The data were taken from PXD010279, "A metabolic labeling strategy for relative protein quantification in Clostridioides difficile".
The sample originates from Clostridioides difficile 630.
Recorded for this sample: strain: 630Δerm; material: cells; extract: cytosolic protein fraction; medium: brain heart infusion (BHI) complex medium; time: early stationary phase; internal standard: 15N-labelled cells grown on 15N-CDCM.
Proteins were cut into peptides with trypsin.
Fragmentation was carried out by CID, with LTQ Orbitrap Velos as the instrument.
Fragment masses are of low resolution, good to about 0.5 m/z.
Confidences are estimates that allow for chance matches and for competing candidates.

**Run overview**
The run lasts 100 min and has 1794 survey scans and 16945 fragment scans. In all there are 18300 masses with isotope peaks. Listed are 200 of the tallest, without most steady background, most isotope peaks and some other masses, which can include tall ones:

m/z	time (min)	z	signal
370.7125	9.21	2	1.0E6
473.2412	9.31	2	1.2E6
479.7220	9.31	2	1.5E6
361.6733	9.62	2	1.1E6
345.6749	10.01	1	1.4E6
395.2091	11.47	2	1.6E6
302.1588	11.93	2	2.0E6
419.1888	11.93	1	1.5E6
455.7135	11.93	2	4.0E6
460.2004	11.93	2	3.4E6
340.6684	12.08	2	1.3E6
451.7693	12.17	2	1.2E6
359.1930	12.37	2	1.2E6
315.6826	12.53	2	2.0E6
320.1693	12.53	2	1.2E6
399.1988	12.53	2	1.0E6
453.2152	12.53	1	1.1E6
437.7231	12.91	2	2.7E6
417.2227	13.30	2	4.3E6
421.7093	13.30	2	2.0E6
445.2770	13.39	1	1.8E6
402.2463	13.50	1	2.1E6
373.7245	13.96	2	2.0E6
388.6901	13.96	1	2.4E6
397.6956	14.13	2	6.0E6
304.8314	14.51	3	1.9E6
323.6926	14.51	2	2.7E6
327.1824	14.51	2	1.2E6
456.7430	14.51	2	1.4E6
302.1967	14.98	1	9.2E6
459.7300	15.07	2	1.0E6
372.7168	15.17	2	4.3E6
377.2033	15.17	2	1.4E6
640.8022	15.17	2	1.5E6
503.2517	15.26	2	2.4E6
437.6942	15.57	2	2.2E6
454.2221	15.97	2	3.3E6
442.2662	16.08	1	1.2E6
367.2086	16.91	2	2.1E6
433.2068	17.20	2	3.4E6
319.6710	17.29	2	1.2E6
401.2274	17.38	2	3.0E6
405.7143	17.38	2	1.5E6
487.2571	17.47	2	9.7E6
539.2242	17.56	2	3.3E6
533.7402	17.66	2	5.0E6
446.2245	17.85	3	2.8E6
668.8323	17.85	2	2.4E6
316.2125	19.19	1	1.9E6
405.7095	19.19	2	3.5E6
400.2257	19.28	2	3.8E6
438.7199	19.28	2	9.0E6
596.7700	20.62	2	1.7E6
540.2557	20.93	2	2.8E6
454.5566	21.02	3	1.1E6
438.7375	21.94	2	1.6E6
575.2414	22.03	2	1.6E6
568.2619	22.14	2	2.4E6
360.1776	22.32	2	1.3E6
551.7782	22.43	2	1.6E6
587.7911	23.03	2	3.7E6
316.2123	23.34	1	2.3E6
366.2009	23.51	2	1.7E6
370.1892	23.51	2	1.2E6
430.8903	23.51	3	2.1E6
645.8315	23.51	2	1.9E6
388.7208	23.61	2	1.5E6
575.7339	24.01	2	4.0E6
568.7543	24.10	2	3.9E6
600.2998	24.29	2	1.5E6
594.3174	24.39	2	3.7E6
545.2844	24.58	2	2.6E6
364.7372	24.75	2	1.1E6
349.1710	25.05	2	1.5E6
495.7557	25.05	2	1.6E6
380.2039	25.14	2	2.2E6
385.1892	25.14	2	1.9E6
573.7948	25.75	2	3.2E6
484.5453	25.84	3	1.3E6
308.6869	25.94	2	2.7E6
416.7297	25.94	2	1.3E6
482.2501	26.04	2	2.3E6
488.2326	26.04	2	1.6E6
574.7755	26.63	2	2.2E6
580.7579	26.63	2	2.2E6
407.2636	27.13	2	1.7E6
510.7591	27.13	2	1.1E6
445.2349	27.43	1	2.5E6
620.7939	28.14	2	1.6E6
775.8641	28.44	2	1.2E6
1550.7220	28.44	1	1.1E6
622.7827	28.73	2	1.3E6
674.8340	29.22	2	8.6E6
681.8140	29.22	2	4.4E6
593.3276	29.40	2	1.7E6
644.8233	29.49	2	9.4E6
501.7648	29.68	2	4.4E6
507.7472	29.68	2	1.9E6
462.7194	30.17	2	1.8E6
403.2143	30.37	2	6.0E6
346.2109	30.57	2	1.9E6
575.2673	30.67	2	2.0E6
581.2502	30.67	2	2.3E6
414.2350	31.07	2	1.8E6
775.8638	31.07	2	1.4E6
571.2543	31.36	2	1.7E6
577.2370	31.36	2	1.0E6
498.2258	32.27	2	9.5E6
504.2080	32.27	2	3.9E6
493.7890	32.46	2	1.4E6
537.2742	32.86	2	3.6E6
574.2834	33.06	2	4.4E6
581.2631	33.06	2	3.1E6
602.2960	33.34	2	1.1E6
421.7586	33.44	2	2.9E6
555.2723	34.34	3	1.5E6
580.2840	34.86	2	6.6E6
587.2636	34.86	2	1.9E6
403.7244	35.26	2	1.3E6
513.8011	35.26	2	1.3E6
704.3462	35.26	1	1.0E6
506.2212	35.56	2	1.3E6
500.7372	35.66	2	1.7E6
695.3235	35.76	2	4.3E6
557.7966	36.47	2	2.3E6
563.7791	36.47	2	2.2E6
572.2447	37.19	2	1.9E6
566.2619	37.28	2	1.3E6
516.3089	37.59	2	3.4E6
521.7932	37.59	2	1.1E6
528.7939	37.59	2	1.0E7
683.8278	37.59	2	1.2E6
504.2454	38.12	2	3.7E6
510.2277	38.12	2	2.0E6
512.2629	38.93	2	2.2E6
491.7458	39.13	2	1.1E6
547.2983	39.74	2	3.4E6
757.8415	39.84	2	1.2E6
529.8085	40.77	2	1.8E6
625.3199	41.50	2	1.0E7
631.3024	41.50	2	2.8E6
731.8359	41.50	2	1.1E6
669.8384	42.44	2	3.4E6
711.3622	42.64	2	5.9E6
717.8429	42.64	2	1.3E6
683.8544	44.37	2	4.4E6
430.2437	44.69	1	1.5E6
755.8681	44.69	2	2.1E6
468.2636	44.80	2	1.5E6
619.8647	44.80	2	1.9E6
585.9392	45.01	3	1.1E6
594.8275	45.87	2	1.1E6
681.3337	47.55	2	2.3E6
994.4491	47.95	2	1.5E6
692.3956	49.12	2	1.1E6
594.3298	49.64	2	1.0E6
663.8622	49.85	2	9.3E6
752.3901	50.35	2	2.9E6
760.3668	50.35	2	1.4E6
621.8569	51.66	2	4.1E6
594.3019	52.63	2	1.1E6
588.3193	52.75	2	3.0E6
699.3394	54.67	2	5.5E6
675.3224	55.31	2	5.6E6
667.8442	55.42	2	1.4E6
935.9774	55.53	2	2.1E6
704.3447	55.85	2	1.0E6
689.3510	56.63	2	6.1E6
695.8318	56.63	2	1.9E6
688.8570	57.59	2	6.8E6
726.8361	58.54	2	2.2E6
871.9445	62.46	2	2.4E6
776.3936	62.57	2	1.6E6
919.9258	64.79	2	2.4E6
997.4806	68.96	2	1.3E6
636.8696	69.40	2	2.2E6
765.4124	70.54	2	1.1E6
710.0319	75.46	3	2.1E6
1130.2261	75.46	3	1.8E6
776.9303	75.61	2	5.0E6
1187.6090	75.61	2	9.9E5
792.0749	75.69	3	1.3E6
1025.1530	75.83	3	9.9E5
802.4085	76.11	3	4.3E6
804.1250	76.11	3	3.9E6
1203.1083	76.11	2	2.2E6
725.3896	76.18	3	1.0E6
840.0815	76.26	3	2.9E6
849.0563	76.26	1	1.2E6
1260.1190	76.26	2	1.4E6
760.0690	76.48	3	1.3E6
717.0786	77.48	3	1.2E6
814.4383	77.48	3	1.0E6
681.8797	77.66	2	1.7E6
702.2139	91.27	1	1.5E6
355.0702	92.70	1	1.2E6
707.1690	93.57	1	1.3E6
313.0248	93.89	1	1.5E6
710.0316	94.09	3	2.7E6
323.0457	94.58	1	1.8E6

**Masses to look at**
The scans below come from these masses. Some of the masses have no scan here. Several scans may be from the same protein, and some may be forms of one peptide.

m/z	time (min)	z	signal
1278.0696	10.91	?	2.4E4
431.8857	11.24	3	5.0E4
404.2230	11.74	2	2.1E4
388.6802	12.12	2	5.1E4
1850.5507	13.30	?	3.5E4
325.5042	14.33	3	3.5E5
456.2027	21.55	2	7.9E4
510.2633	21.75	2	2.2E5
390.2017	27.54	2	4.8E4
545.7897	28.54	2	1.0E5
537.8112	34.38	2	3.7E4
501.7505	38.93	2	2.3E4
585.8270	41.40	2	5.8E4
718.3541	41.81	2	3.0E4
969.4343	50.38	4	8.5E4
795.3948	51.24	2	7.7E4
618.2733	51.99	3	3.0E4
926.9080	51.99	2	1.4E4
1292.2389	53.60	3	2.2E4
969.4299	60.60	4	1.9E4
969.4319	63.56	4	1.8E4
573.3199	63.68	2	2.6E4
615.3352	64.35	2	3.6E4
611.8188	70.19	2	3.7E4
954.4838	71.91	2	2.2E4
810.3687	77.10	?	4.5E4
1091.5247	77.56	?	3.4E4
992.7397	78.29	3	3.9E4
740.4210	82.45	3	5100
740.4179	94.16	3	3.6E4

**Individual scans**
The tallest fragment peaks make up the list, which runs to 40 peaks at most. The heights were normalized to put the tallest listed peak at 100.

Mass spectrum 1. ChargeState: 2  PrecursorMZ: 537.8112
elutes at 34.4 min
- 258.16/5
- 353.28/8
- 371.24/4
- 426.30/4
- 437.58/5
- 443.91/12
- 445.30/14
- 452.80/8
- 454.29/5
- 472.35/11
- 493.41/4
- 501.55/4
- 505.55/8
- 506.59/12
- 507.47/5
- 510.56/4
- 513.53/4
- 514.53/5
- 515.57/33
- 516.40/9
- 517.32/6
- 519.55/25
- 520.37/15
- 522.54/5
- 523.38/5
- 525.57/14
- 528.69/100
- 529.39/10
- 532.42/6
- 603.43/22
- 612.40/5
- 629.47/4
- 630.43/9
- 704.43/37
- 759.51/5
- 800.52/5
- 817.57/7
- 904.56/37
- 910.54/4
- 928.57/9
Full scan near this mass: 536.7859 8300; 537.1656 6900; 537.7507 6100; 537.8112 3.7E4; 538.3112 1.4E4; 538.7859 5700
Ranking:
1. AVSLTASGIQK - 0.99
Source protein: Protein translocase subunit SecA 1 (secA1, Q18CN0)
Fragment annotation: {"353.28": "b4-H2O", "443.91": "y9-H2O++", "445.30": "y4", "452.80": "y9++", "454.29": "b5-H2O", "472.35": "b5", "528.69": "parent-H2O++", "532.42": "y5", "603.43": "y6", "612.40": "b7-H2O", "630.43": "b7", "704.43": "y7", "817.57": "y8", "904.56": "y9", "910.54": "b10-H2O", "928.57": "b10"}

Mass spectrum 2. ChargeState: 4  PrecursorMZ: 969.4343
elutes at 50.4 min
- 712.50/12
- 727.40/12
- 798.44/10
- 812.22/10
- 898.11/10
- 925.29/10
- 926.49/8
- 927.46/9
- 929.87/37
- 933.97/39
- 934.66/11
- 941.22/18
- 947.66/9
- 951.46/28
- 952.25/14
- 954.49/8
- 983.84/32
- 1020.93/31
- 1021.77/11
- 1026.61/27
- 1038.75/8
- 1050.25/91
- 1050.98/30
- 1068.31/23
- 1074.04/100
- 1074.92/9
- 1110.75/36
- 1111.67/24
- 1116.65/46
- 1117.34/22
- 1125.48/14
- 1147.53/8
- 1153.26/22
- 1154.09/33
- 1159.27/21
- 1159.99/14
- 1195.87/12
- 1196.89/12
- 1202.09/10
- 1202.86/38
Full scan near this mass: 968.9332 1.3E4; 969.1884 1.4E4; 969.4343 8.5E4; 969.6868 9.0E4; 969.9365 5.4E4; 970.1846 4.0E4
Ranking:
1. AAQEQQAAQGAEQAQDN(deam)GPKDDNVVDADFKEVDEDK - 0.55
2. AAQEQQAAQGAEQAQDNGPKDDN(deam)VVDADFKEVDEDK - 0.30
Same sequence; the site is what is uncertain.
Source protein: Chaperone protein DnaK (dnaK, Q182E8), if the peptide is right
Fragment annotation (top candidate): {"727.40": "b7", "798.44": "b8", "812.22": "y14++", "983.84": "b10", "1068.31": "y19++", "1195.87": "y10"}

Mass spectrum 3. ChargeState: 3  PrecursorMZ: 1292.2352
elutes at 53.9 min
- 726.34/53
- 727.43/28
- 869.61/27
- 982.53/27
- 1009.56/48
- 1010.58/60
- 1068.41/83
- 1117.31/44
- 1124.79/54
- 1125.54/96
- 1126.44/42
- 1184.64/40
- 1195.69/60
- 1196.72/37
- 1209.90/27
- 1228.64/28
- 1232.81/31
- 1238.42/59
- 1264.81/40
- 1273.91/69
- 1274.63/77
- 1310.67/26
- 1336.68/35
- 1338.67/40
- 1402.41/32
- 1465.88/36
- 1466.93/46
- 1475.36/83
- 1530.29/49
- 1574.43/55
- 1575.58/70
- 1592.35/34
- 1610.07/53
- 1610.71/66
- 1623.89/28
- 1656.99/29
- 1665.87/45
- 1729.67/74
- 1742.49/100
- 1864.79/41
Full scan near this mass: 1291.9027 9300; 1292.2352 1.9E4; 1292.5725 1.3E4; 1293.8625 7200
Ranking:
1. AAQEQQAAQGAEQAQDNGPKDDN(deam)VVDADFKEVDEDK - 0.40
2. AAQEQQAAQGAEQAQDN(deam)GPKDDNVVDADFKEVDEDK - 0.25
Same sequence; the site is what is uncertain.
Source protein: Chaperone protein DnaK (dnaK, Q182E8), if the peptide is right
Fragment annotation (top candidate): {"982.53": "y17-H2O++", "1009.56": "y8", "1124.79": "y9", "1125.54": "y20++", "1195.69": "y10", "1196.72": "y10 isotope", "1310.67": "y11", "1475.36": "y27++", "1610.71": "y30++", "1623.89": "y14", "1864.79": "b35++"}

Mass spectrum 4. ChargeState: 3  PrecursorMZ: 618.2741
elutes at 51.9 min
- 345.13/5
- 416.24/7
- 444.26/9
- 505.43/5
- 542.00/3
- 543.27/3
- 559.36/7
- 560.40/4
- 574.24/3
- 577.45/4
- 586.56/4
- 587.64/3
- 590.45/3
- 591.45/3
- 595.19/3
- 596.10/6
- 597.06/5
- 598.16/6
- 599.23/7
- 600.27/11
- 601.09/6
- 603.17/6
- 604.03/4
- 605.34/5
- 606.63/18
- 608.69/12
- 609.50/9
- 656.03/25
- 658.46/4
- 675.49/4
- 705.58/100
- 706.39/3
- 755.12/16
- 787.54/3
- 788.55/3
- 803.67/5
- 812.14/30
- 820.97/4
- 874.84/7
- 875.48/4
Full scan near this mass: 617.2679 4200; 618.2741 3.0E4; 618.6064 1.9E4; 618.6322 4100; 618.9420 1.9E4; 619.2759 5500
Ranking:
1. DDNVVDADFKEVDEDK - 0.99
Source protein: Chaperone protein DnaK (dnaK, Q182E8)
Fragment annotation: {"345.13": "b3", "444.26": "b4", "505.43": "y8++", "543.27": "b5", "605.34": "y5", "656.03": "y11++", "658.46": "b6", "705.58": "y12++", "755.12": "y13++", "812.14": "y14++"}

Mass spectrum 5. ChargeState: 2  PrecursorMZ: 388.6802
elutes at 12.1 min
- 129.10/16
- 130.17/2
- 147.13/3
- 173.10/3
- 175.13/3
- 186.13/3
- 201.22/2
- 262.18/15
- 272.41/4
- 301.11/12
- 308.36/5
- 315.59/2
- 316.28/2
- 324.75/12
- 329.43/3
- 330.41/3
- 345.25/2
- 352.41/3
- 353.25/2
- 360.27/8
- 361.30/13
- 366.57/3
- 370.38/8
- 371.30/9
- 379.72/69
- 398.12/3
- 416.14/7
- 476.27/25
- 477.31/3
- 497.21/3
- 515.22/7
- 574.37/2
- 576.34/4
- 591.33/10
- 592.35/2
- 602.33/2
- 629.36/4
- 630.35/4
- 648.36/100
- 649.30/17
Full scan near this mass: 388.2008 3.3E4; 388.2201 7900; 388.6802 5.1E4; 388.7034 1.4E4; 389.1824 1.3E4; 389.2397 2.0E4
Ranking:
1. GAGDDVSR - 0.99
Source protein: tRNA uridine 5-carboxymethylaminomethyl modification enzyme MnmG (mnmG, Q181S8)
Fragment annotation: {"129.10": "b2", "175.13": "y1", "186.13": "b3", "262.18": "y2", "301.11": "b4", "324.75": "y6++", "360.27": "y7++", "361.30": "y3", "379.72": "parent-H2O++", "398.12": "b5-H2O", "416.14": "b5", "476.27": "y4", "477.31": "y4 isotope", "497.21": "b6-H2O", "515.22": "b6", "591.33": "y5", "592.35": "y5 isotope", "602.33": "b7", "648.36": "y6", "649.30": "y6 isotope"}

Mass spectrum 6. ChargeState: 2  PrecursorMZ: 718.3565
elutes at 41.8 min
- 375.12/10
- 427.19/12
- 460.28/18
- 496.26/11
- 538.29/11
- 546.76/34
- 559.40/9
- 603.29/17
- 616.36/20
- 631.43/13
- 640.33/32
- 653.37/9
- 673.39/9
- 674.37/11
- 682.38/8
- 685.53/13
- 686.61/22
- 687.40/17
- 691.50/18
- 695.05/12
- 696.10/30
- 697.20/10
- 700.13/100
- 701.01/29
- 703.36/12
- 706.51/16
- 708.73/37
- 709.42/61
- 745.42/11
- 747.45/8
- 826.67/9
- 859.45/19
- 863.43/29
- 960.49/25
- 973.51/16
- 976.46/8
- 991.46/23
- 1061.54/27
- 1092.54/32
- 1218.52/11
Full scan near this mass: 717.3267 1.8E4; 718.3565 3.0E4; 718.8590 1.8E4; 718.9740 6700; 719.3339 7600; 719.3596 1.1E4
Ranking:
1. GVW(diox)TTNEGVEIAK - 0.90
Source protein: Carbamoyl phosphate synthase large chain (carB1, Q181J0)
Fragment annotation: {"375.12": "b3", "460.28": "y4", "559.40": "y5", "616.36": "y6", "640.33": "y11++", "673.39": "b6-H2O", "674.37": "b6-NH3", "709.42": "parent-H2O++", "745.42": "y7", "859.45": "y8", "960.49": "y9", "976.46": "b9", "1061.54": "y10", "1218.52": "b11"}

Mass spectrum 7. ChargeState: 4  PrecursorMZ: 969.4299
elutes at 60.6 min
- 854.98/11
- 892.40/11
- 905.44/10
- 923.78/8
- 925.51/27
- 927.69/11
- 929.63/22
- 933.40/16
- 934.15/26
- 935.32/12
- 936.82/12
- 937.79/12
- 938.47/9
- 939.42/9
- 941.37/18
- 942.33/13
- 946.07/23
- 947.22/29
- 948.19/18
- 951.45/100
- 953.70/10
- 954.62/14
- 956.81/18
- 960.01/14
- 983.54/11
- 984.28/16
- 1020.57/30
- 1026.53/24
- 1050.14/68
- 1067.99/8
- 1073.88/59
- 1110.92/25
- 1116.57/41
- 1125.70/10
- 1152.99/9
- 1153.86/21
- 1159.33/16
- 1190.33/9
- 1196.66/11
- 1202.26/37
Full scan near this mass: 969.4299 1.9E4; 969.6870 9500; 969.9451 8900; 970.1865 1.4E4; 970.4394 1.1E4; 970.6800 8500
Ranking:
1. AAQEQQAAQGAEQAQDN(deam)GPKDDNVVDADFKEVDEDK - 0.55
Source protein: Chaperone protein DnaK (dnaK, Q182E8), if the peptide is right
Fragment annotation: {"983.54": "b10", "1050.14": "y29+++", "1073.88": "y30+++", "1116.57": "y31+++ or y20-H2O++", "1125.70": "y20++", "1202.26": "y33+++"}

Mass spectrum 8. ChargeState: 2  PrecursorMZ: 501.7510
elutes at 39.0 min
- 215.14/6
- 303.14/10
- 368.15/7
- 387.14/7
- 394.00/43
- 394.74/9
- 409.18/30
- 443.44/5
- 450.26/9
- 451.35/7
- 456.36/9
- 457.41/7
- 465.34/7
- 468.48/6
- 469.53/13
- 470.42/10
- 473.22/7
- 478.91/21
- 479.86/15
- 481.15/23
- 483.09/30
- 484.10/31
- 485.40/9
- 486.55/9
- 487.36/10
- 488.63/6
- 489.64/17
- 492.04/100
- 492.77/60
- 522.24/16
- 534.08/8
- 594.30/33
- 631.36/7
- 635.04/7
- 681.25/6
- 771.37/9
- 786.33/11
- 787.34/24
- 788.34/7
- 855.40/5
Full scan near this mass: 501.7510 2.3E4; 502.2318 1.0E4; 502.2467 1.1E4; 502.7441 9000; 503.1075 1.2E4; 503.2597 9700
Ranking:
1. (pyro)-QQQLIM(ox)DK - 0.85
Source protein: Sporulation stage II, protein E (CD630_26850, Q183C1)
Fragment annotation: {"368.15": "b3", "409.18": "y3", "481.15": "b4", "492.77": "parent-H2O++", "522.24": "y4", "594.30": "b5"}

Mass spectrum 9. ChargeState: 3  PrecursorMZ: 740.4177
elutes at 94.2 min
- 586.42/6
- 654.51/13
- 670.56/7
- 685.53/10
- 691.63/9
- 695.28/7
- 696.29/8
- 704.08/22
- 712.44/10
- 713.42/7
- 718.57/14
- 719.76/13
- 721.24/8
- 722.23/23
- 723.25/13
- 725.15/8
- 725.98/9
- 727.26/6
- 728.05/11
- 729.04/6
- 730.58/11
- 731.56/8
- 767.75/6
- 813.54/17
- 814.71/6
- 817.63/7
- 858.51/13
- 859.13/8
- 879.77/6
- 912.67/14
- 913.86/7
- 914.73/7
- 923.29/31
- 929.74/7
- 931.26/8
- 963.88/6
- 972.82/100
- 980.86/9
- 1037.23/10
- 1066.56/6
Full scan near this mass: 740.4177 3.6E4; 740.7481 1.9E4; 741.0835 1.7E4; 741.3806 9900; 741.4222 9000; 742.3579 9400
Ranking:
1. FKVEFNDADKLVQVVQVIK - 0.99
Source protein: Electron transfer flavoprotein subunit alpha (etfA3, Q18AQ5)
Fragment annotation: {"586.42": "y5", "654.51": "b11++", "670.56": "y12++", "685.53": "y6", "704.08": "b12++", "728.05": "y13++", "813.54": "y7", "814.71": "y7 isotope", "817.63": "b14++", "912.67": "y8", "913.86": "y8 isotope", "923.29": "y16++", "931.26": "b16++", "972.82": "y17++", "980.86": "b17++", "1066.56": "b9"}

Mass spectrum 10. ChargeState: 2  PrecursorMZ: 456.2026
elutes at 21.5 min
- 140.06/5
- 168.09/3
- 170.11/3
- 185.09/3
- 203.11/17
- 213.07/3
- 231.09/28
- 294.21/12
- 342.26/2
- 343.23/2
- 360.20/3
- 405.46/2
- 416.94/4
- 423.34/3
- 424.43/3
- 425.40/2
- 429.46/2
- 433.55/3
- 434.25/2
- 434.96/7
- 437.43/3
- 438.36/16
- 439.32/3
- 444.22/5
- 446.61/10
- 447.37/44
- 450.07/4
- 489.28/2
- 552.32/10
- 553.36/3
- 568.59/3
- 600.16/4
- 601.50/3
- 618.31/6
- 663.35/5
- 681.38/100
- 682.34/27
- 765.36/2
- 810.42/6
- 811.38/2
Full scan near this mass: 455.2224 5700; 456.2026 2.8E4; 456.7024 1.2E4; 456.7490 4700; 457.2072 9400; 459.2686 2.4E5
Ranking:
1. TEEEEFK - 0.99
Source protein: Protein translocase subunit SecA 1 (secA1, Q18CN0)
Fragment annotation: {"203.11": "a2", "213.07": "b2-H2O", "231.09": "b2", "294.21": "y2", "342.26": "b3-H2O", "360.20": "b3", "423.34": "y3", "447.37": "parent-H2O++", "489.28": "b4", "552.32": "y4", "553.36": "y4 isotope", "618.31": "b5", "663.35": "y5-H2O", "681.38": "y5", "682.34": "y5 isotope", "765.36": "b6", "810.42": "y6", "811.38": "y6 isotope"}

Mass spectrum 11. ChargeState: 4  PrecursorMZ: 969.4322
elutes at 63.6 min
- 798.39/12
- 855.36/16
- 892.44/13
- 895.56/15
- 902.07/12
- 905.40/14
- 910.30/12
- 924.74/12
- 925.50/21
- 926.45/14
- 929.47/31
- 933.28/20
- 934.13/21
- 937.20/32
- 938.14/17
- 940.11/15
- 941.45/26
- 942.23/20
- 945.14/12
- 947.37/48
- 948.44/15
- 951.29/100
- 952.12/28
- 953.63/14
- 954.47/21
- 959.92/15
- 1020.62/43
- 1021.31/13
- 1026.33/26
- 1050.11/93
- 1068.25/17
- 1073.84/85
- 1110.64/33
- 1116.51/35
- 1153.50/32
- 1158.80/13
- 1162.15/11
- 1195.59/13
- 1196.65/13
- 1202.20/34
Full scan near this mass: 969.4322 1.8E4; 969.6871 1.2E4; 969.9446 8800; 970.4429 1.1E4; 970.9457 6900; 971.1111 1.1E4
Ranking:
1. AAQEQQAAQGAEQAQDN(deam)GPKDDNVVDADFKEVDEDK - 0.60
2. AAQEQQAAQGAEQAQDNGPKDDN(deam)VVDADFKEVDEDK - 0.15
Same sequence; the site is what is uncertain.
Source protein: Chaperone protein DnaK (dnaK, Q182E8), if the peptide is right
Fragment annotation (top candidate): {"798.39": "b8", "1068.25": "y19++", "1073.84": "y30+++", "1116.51": "y31+++ or y20-H2O++", "1195.59": "y10", "1202.20": "y33+++"}

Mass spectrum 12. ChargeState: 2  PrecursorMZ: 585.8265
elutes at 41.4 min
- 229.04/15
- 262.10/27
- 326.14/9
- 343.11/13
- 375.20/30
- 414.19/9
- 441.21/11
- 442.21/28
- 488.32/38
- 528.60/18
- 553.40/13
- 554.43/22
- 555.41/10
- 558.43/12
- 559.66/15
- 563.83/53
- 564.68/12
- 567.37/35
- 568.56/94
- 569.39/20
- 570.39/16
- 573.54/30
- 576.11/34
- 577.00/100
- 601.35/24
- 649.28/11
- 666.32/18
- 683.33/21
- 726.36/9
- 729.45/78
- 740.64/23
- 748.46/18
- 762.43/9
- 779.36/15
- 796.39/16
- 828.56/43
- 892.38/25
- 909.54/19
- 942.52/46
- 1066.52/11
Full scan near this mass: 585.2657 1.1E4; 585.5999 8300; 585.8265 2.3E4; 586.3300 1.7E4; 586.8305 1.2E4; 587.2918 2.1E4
Ranking:
1. NNNVQILIDK - 0.99
Source protein: Sporulation stage II, protein E (CD630_26850, Q183C1)
Fragment annotation: {"229.04": "b2", "262.10": "y2", "326.14": "b3-NH3", "343.11": "b3", "375.20": "y3", "414.19": "a4", "442.21": "b4", "488.32": "y4", "577.00": "parent-H2O++", "601.35": "y5", "666.32": "b6-NH3", "683.33": "b6", "729.45": "y6", "779.36": "b7-NH3", "796.39": "b7", "828.56": "y7", "892.38": "b8-NH3", "909.54": "b8", "942.52": "y8"}

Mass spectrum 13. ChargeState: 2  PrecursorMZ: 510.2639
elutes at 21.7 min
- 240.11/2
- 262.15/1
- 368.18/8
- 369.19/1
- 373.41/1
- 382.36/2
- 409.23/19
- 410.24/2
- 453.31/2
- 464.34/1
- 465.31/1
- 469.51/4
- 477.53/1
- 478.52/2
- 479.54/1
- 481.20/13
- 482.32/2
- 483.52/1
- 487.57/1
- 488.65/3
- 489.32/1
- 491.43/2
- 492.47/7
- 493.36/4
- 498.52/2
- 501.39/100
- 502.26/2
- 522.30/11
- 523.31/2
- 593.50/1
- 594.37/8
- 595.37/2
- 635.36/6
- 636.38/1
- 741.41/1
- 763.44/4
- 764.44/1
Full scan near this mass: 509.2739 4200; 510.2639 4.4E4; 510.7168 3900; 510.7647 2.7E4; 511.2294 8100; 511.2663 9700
Ranking:
1. QQQLIM(ox)DK - 0.99
Source protein: Sporulation stage II, protein E (CD630_26850, Q183C1)
Fragment annotation: {"368.18": "b3-NH3", "369.19": "b3-NH3 isotope", "409.23": "y3", "410.24": "y3 isotope", "481.20": "b4-NH3", "482.32": "b4-NH3 isotope", "501.39": "parent-H2O++", "522.30": "y4", "523.31": "y4 isotope", "594.37": "b5-NH3", "595.37": "b5-NH3 isotope", "635.36": "y5", "636.38": "y5 isotope", "763.44": "y6", "764.44": "y6 isotope"}

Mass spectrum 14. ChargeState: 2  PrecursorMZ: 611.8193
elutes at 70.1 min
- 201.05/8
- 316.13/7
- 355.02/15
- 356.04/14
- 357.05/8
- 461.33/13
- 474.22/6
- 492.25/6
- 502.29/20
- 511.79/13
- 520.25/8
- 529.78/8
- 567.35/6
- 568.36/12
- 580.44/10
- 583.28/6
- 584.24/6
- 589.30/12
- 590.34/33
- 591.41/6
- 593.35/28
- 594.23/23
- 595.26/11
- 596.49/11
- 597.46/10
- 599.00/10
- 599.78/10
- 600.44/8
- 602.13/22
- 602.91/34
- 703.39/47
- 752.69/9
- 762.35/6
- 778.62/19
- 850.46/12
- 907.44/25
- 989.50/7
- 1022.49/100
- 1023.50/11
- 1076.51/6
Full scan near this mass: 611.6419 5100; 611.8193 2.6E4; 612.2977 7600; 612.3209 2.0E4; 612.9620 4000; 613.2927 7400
Ranking:
1. SIDGFLENLSK - 0.99
Source protein: Sporulation stage II, protein E (CD630_26850, Q183C1)
Fragment annotation: {"201.05": "b2", "316.13": "b3", "355.02": "b4-H2O", "461.33": "y4", "492.25": "a5", "502.29": "b5-H2O", "511.79": "y9++", "520.25": "b5", "568.36": "y10++", "590.34": "y5", "591.41": "y5 isotope", "602.91": "parent-H2O++", "703.39": "y6", "762.35": "b7", "850.46": "y7", "907.44": "y8", "989.50": "b9", "1022.49": "y9", "1023.50": "y9 isotope", "1076.51": "b10"}

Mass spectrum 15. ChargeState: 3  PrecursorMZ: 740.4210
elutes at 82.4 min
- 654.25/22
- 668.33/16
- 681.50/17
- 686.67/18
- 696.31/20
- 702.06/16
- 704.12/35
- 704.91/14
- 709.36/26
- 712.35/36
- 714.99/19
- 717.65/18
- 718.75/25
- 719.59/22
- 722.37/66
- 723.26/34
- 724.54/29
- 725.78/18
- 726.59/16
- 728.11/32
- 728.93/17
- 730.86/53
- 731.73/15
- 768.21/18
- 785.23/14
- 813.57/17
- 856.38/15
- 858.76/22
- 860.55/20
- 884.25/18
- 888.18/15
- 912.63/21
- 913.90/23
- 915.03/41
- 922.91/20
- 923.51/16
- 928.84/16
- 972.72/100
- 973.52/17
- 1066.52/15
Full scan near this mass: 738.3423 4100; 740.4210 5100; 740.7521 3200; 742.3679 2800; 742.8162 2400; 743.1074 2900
The same precursor as scan 9, but 12 min earlier. Shared peaks include that scan's b9, b12++, y7, y8, y13++ and y17++.
Ranking:
1. FKVEFNDADKLVQVVQVIK - 0.99
Source protein: Electron transfer flavoprotein subunit alpha (etfA3, Q18AQ5)
Fragment annotation: {"654.25": "b11++ or b17+++", "704.12": "b12++", "728.11": "y13++", "768.21": "b13++", "785.23": "y14++", "813.57": "y7", "912.63": "y8", "972.72": "y17++", "1066.52": "b9"}

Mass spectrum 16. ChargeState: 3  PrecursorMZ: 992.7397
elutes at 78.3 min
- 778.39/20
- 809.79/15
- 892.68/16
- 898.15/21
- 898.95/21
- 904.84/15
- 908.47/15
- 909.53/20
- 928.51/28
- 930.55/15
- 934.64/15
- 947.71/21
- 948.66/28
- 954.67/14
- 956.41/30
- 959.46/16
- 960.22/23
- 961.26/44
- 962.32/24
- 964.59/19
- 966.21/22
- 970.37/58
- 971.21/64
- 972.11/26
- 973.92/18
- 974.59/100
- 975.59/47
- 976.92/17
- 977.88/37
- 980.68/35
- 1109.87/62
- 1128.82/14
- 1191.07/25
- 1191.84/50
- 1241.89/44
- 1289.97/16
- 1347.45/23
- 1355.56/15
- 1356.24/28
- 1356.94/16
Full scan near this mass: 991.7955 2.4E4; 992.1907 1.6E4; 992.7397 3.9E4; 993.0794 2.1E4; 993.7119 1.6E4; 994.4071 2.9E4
Ranking: unknown

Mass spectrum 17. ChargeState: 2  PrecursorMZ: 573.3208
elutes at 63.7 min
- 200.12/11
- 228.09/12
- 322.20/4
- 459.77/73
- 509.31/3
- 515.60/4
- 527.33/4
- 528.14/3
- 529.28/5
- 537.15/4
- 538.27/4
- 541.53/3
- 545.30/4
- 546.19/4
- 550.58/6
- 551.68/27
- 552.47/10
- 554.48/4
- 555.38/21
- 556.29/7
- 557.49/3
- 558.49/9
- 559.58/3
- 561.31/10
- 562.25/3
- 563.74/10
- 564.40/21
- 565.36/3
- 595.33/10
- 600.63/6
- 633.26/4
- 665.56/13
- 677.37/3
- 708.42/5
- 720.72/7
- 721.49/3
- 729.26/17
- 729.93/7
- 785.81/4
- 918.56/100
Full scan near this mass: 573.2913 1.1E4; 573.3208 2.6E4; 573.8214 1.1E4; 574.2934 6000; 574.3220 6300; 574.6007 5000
Ranking:
1. NIPILGTDFR - 0.99
Source protein: Carbamoyl phosphate synthase large chain (carB1, Q181J0)
Fragment annotation: {"200.12": "a2", "228.09": "b2", "322.20": "y2", "459.77": "y8++", "538.27": "y4", "564.40": "parent-H2O++", "595.33": "y5", "708.42": "y6", "918.56": "y8"}

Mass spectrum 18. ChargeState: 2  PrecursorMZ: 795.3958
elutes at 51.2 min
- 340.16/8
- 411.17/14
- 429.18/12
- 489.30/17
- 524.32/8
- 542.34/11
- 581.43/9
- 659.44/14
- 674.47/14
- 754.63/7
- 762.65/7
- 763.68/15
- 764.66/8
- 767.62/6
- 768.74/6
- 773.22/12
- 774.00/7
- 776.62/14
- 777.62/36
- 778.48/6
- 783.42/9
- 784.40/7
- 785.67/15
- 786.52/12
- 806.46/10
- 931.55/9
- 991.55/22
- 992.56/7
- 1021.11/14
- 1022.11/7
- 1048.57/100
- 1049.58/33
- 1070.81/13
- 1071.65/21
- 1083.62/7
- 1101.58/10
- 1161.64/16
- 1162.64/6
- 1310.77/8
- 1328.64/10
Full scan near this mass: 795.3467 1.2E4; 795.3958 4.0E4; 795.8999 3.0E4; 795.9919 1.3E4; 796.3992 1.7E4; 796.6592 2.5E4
Ranking:
1. EIDALGGQM(ox)GLNIDK - 0.99
Source protein: tRNA uridine 5-carboxymethylaminomethyl modification enzyme MnmG (mnmG, Q181S8)
Fragment annotation: {"340.16": "b3-H2O", "411.17": "b4-H2O", "429.18": "b4", "489.30": "y4", "524.32": "b5-H2O", "542.34": "b5", "581.43": "b6-H2O or y11++", "659.44": "y6", "674.47": "y13++", "784.40": "b8", "806.46": "y7", "931.55": "b9", "991.55": "y9", "992.56": "y9 isotope", "1048.57": "y10", "1049.58": "y10 isotope", "1083.62": "b11-H2O", "1101.58": "b11", "1161.64": "y11", "1162.64": "y11 isotope", "1310.77": "b13-H2O", "1328.64": "b13"}

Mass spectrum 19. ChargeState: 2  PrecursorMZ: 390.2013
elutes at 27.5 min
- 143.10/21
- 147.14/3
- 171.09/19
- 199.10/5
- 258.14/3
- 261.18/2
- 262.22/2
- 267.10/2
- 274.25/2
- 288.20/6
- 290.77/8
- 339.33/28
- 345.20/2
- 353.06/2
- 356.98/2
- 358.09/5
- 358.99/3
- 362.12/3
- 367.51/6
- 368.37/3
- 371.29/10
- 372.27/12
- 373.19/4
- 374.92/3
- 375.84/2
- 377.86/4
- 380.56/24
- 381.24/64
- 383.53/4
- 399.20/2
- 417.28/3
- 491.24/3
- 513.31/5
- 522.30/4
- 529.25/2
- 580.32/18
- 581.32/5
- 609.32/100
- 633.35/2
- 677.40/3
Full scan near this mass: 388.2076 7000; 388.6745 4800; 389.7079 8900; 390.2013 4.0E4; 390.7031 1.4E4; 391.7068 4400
Ranking:
1. GISDLM(ox)K - 0.95
Source protein: Carbamoyl phosphate synthase large chain (carB1, Q181J0)
Fragment annotation: {"143.10": "a2", "147.14": "y1", "171.09": "b2", "258.14": "b3", "381.24": "parent-H2O++", "522.30": "y4", "609.32": "y5", "633.35": "b6"}

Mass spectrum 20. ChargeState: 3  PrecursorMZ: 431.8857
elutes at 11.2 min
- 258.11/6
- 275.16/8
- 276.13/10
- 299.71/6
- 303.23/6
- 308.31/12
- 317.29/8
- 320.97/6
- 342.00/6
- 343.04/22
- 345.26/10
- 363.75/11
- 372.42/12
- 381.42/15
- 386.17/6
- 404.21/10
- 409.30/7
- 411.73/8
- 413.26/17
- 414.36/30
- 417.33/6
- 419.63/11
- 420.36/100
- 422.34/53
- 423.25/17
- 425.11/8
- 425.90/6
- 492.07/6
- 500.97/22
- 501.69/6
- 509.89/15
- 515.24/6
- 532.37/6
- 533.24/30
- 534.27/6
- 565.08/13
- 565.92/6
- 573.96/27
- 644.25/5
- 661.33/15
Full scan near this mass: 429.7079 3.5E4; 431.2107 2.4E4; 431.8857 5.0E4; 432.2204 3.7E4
Ranking:
1. FKQQTQEEQK - 0.99
Source protein: Protein translocase subunit SecA 1 (secA1, Q18CN0)
Fragment annotation: {"275.16": "y2", "276.13": "b2", "308.31": "b5-H2O++", "317.29": "b5++", "381.42": "b6++", "404.21": "y3 or b3", "509.89": "y8++", "532.37": "b4", "533.24": "y4", "534.27": "y4 isotope", "573.96": "y9++", "644.25": "y5-NH3", "661.33": "y5"}

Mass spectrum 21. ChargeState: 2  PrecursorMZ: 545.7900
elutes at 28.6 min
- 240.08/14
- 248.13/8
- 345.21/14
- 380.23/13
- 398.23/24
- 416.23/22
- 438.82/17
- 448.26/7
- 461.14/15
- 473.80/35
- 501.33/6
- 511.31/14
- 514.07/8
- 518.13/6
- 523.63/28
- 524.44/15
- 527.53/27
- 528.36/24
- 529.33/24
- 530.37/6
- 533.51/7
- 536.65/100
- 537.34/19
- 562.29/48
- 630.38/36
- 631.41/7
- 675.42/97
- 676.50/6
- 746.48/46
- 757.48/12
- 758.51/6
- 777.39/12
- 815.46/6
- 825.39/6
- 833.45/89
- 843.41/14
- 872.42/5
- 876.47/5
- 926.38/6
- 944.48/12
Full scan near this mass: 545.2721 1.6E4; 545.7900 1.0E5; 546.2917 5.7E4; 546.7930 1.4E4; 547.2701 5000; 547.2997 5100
Ranking:
1. GSISAINEATK - 0.99
Source protein: Sporulation stage II, protein E (CD630_26850, Q183C1)
Fragment annotation: {"240.08": "b3-H2O", "248.13": "y2", "345.21": "b4", "398.23": "b5-H2O", "416.23": "b5", "448.26": "y4", "473.80": "y9++", "501.33": "a6", "511.31": "b6-H2O", "529.33": "b6", "530.37": "b6 isotope", "536.65": "parent-H2O++", "562.29": "y5", "675.42": "y6", "676.50": "y6 isotope", "746.48": "y7", "825.39": "b9-H2O", "833.45": "y8", "843.41": "b9", "926.38": "b10-H2O", "944.48": "b10"}

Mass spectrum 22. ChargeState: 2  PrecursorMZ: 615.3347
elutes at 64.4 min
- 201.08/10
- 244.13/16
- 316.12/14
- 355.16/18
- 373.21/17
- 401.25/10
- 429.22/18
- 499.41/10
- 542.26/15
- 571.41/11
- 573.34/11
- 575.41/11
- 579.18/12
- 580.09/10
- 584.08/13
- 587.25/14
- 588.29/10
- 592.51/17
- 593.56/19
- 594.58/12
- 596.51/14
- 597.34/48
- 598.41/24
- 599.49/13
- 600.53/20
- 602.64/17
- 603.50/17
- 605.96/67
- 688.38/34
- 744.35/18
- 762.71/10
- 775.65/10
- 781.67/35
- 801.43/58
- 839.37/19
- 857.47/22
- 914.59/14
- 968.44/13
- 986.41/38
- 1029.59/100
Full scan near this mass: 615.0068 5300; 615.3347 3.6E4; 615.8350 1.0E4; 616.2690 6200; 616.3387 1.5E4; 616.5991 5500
Ranking:
1. TVDIIDSLEPK - 0.99
Source protein: Protein translocase subunit SecA 1 (secA1, Q18CN0)
Fragment annotation: {"201.08": "b2", "244.13": "y2", "316.12": "b3", "355.16": "y3-H2O", "373.21": "y3", "401.25": "a4 or y7++", "429.22": "b4", "542.26": "b5", "573.34": "y5", "605.96": "parent-H2O++", "688.38": "y6", "744.35": "b7", "801.43": "y7", "839.37": "b8-H2O", "857.47": "b8", "914.59": "y8", "968.44": "b9-H2O", "986.41": "b9", "1029.59": "y9"}

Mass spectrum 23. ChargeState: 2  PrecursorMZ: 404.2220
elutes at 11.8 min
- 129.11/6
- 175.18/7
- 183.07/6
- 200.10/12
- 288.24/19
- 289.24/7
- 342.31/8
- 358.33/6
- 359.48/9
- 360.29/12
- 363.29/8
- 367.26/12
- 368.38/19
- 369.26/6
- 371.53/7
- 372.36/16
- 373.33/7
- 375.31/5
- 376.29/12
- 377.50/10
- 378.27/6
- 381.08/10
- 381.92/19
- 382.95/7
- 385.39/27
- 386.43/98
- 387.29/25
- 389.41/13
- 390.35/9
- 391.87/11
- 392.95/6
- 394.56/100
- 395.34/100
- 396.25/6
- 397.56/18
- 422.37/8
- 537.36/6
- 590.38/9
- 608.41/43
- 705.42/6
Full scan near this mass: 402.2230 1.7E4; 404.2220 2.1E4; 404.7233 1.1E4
Ranking:
1. AQADKFK - 0.70
Source protein: tRNA uridine 5-carboxymethylaminomethyl modification enzyme MnmG (mnmG, Q181S8), if the peptide is right
Fragment annotation: {"129.11": "y1-H2O", "183.07": "b2-NH3", "200.10": "b2", "358.33": "a4", "386.43": "b4", "387.29": "b4 isotope", "395.34": "parent-H2O++", "422.37": "y3", "537.36": "y4", "590.38": "y5-H2O", "608.41": "y5"}

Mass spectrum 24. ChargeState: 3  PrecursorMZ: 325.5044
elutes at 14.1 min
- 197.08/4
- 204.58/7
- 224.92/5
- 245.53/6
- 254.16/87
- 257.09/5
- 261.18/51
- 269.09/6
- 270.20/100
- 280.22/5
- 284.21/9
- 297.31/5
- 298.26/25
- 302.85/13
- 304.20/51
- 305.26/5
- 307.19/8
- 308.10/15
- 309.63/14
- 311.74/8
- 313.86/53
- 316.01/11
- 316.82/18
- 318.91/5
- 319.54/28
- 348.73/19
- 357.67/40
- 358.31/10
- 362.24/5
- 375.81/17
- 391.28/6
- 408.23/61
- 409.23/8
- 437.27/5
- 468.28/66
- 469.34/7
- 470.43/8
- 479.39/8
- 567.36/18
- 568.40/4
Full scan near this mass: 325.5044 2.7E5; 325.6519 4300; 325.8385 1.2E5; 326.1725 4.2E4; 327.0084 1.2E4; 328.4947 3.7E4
Ranking:
1. FLFQEYK - 0.70
Source protein: DUF2326 domain-containing protein (SAMEA1710456_03475, A0AAX3H457), if the peptide is right
Fragment annotation: {"261.18": "b2", "284.21": "y4++", "319.54": "parent-H2O+++", "348.73": "y5-H2O++", "357.67": "y5++", "408.23": "b3", "409.23": "b3 isotope", "567.36": "y4", "568.40": "y4 isotope"}

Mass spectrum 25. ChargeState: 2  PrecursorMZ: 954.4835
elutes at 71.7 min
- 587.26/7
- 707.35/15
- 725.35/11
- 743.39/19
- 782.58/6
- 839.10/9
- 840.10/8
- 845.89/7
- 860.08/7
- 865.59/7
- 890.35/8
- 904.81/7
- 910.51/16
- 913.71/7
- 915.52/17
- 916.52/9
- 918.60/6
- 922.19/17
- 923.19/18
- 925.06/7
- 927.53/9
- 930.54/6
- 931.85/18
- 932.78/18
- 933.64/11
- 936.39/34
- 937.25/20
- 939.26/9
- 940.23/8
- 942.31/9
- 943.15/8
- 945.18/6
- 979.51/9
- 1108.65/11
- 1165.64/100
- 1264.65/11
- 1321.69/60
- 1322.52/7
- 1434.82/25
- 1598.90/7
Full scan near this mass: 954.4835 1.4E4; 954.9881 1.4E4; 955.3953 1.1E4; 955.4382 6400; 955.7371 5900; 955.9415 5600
Ranking:
1. STGEVLGVGENLEEALYK - 0.99
Source protein: Carbamoyl phosphate synthase large chain (carB1, Q181J0)
Fragment annotation: {"587.26": "b6", "725.35": "b8-H2O", "743.39": "b8", "782.58": "b9-H2O", "865.59": "y7", "979.51": "y8", "1108.65": "y9", "1165.64": "y10", "1264.65": "y11", "1321.69": "y12", "1322.52": "y12 isotope", "1434.82": "y13", "1598.90": "b16"}

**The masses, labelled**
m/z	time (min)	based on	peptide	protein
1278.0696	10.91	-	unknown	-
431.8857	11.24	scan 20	FKQQTQEEQK	secA1
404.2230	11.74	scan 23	AQADKFK (uncertain)	mnmG, if the peptide is right
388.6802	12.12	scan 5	GAGDDVSR	mnmG
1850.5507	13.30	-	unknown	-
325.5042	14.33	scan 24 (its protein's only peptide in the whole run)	FLFQEYK (uncertain)	DUF2326 domain-containing protein (A0AAX3H457), if the peptide is right (rests on one peptide)
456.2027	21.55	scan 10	TEEEEFK	secA1
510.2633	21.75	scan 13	QQQLIM(ox)DK	Sporulation stage II, protein E (Q183C1)
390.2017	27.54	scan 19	GISDLM(ox)K	carB1
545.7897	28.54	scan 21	GSISAINEATK	Sporulation stage II, protein E (Q183C1)
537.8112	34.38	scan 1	AVSLTASGIQK	secA1
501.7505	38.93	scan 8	(pyro)-QQQLIM(ox)DK	Sporulation stage II, protein E (Q183C1)
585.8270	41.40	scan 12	NNNVQILIDK	Sporulation stage II, protein E (Q183C1)
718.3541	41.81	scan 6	GVW(diox)TTNEGVEIAK	carB1
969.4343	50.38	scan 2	AAQEQQAAQGAEQAQDN(deam)GPKDDNVVDADFKEVDEDK (uncertain)	dnaK, if the peptide is right
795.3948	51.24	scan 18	EIDALGGQM(ox)GLNIDK	mnmG
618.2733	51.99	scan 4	DDNVVDADFKEVDEDK	dnaK
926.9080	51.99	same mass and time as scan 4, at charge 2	DDNVVDADFKEVDEDK	dnaK
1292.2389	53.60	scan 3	AAQEQQAAQGAEQAQDNGPKDDN(deam)VVDADFKEVDEDK (only a guess)	dnaK, if the peptide is right
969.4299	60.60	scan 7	AAQEQQAAQGAEQAQDN(deam)GPKDDNVVDADFKEVDEDK (uncertain)	dnaK, if the peptide is right
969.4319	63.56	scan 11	AAQEQQAAQGAEQAQDN(deam)GPKDDNVVDADFKEVDEDK (uncertain)	dnaK, if the peptide is right
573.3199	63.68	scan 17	NIPILGTDFR	carB1
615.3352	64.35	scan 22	TVDIIDSLEPK	secA1
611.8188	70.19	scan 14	SIDGFLENLSK	Sporulation stage II, protein E (Q183C1)
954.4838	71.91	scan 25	STGEVLGVGENLEEALYK	carB1
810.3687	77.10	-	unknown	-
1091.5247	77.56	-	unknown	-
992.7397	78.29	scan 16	unknown	-
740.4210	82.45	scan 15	FKVEFNDADKLVQVVQVIK	etfA3
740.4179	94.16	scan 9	FKVEFNDADKLVQVVQVIK	etfA3

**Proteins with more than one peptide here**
- Scans 1, 10, 20 and 22: 4 peptides of Protein translocase subunit SecA 1 (secA1, Q18CN0). These scans cover residues 22-32, 257-267, 375-381 and 548-557 of its 891 residues.
- Scans 5 and 18: 2 peptides of tRNA uridine 5-carboxymethylaminomethyl modification enzyme MnmG (mnmG, Q181S8). These scans cover residues 64-78 and 529-536 of its 631 residues. Scan 23 may belong here too.
- Scans 6, 17, 19 and 25: 4 peptides of Carbamoyl phosphate synthase large chain (carB1, Q181J0). These scans cover residues 497-503, 653-662, 689-701 and 909-926 of its 1068 residues.
- Scans 8, 12, 13, 14 and 21: 4 peptides of Sporulation stage II, protein E (CD630_26850, Q183C1). These scans cover residues 179-188, 191-201, 208-218 and 356-363 of its 589 residues.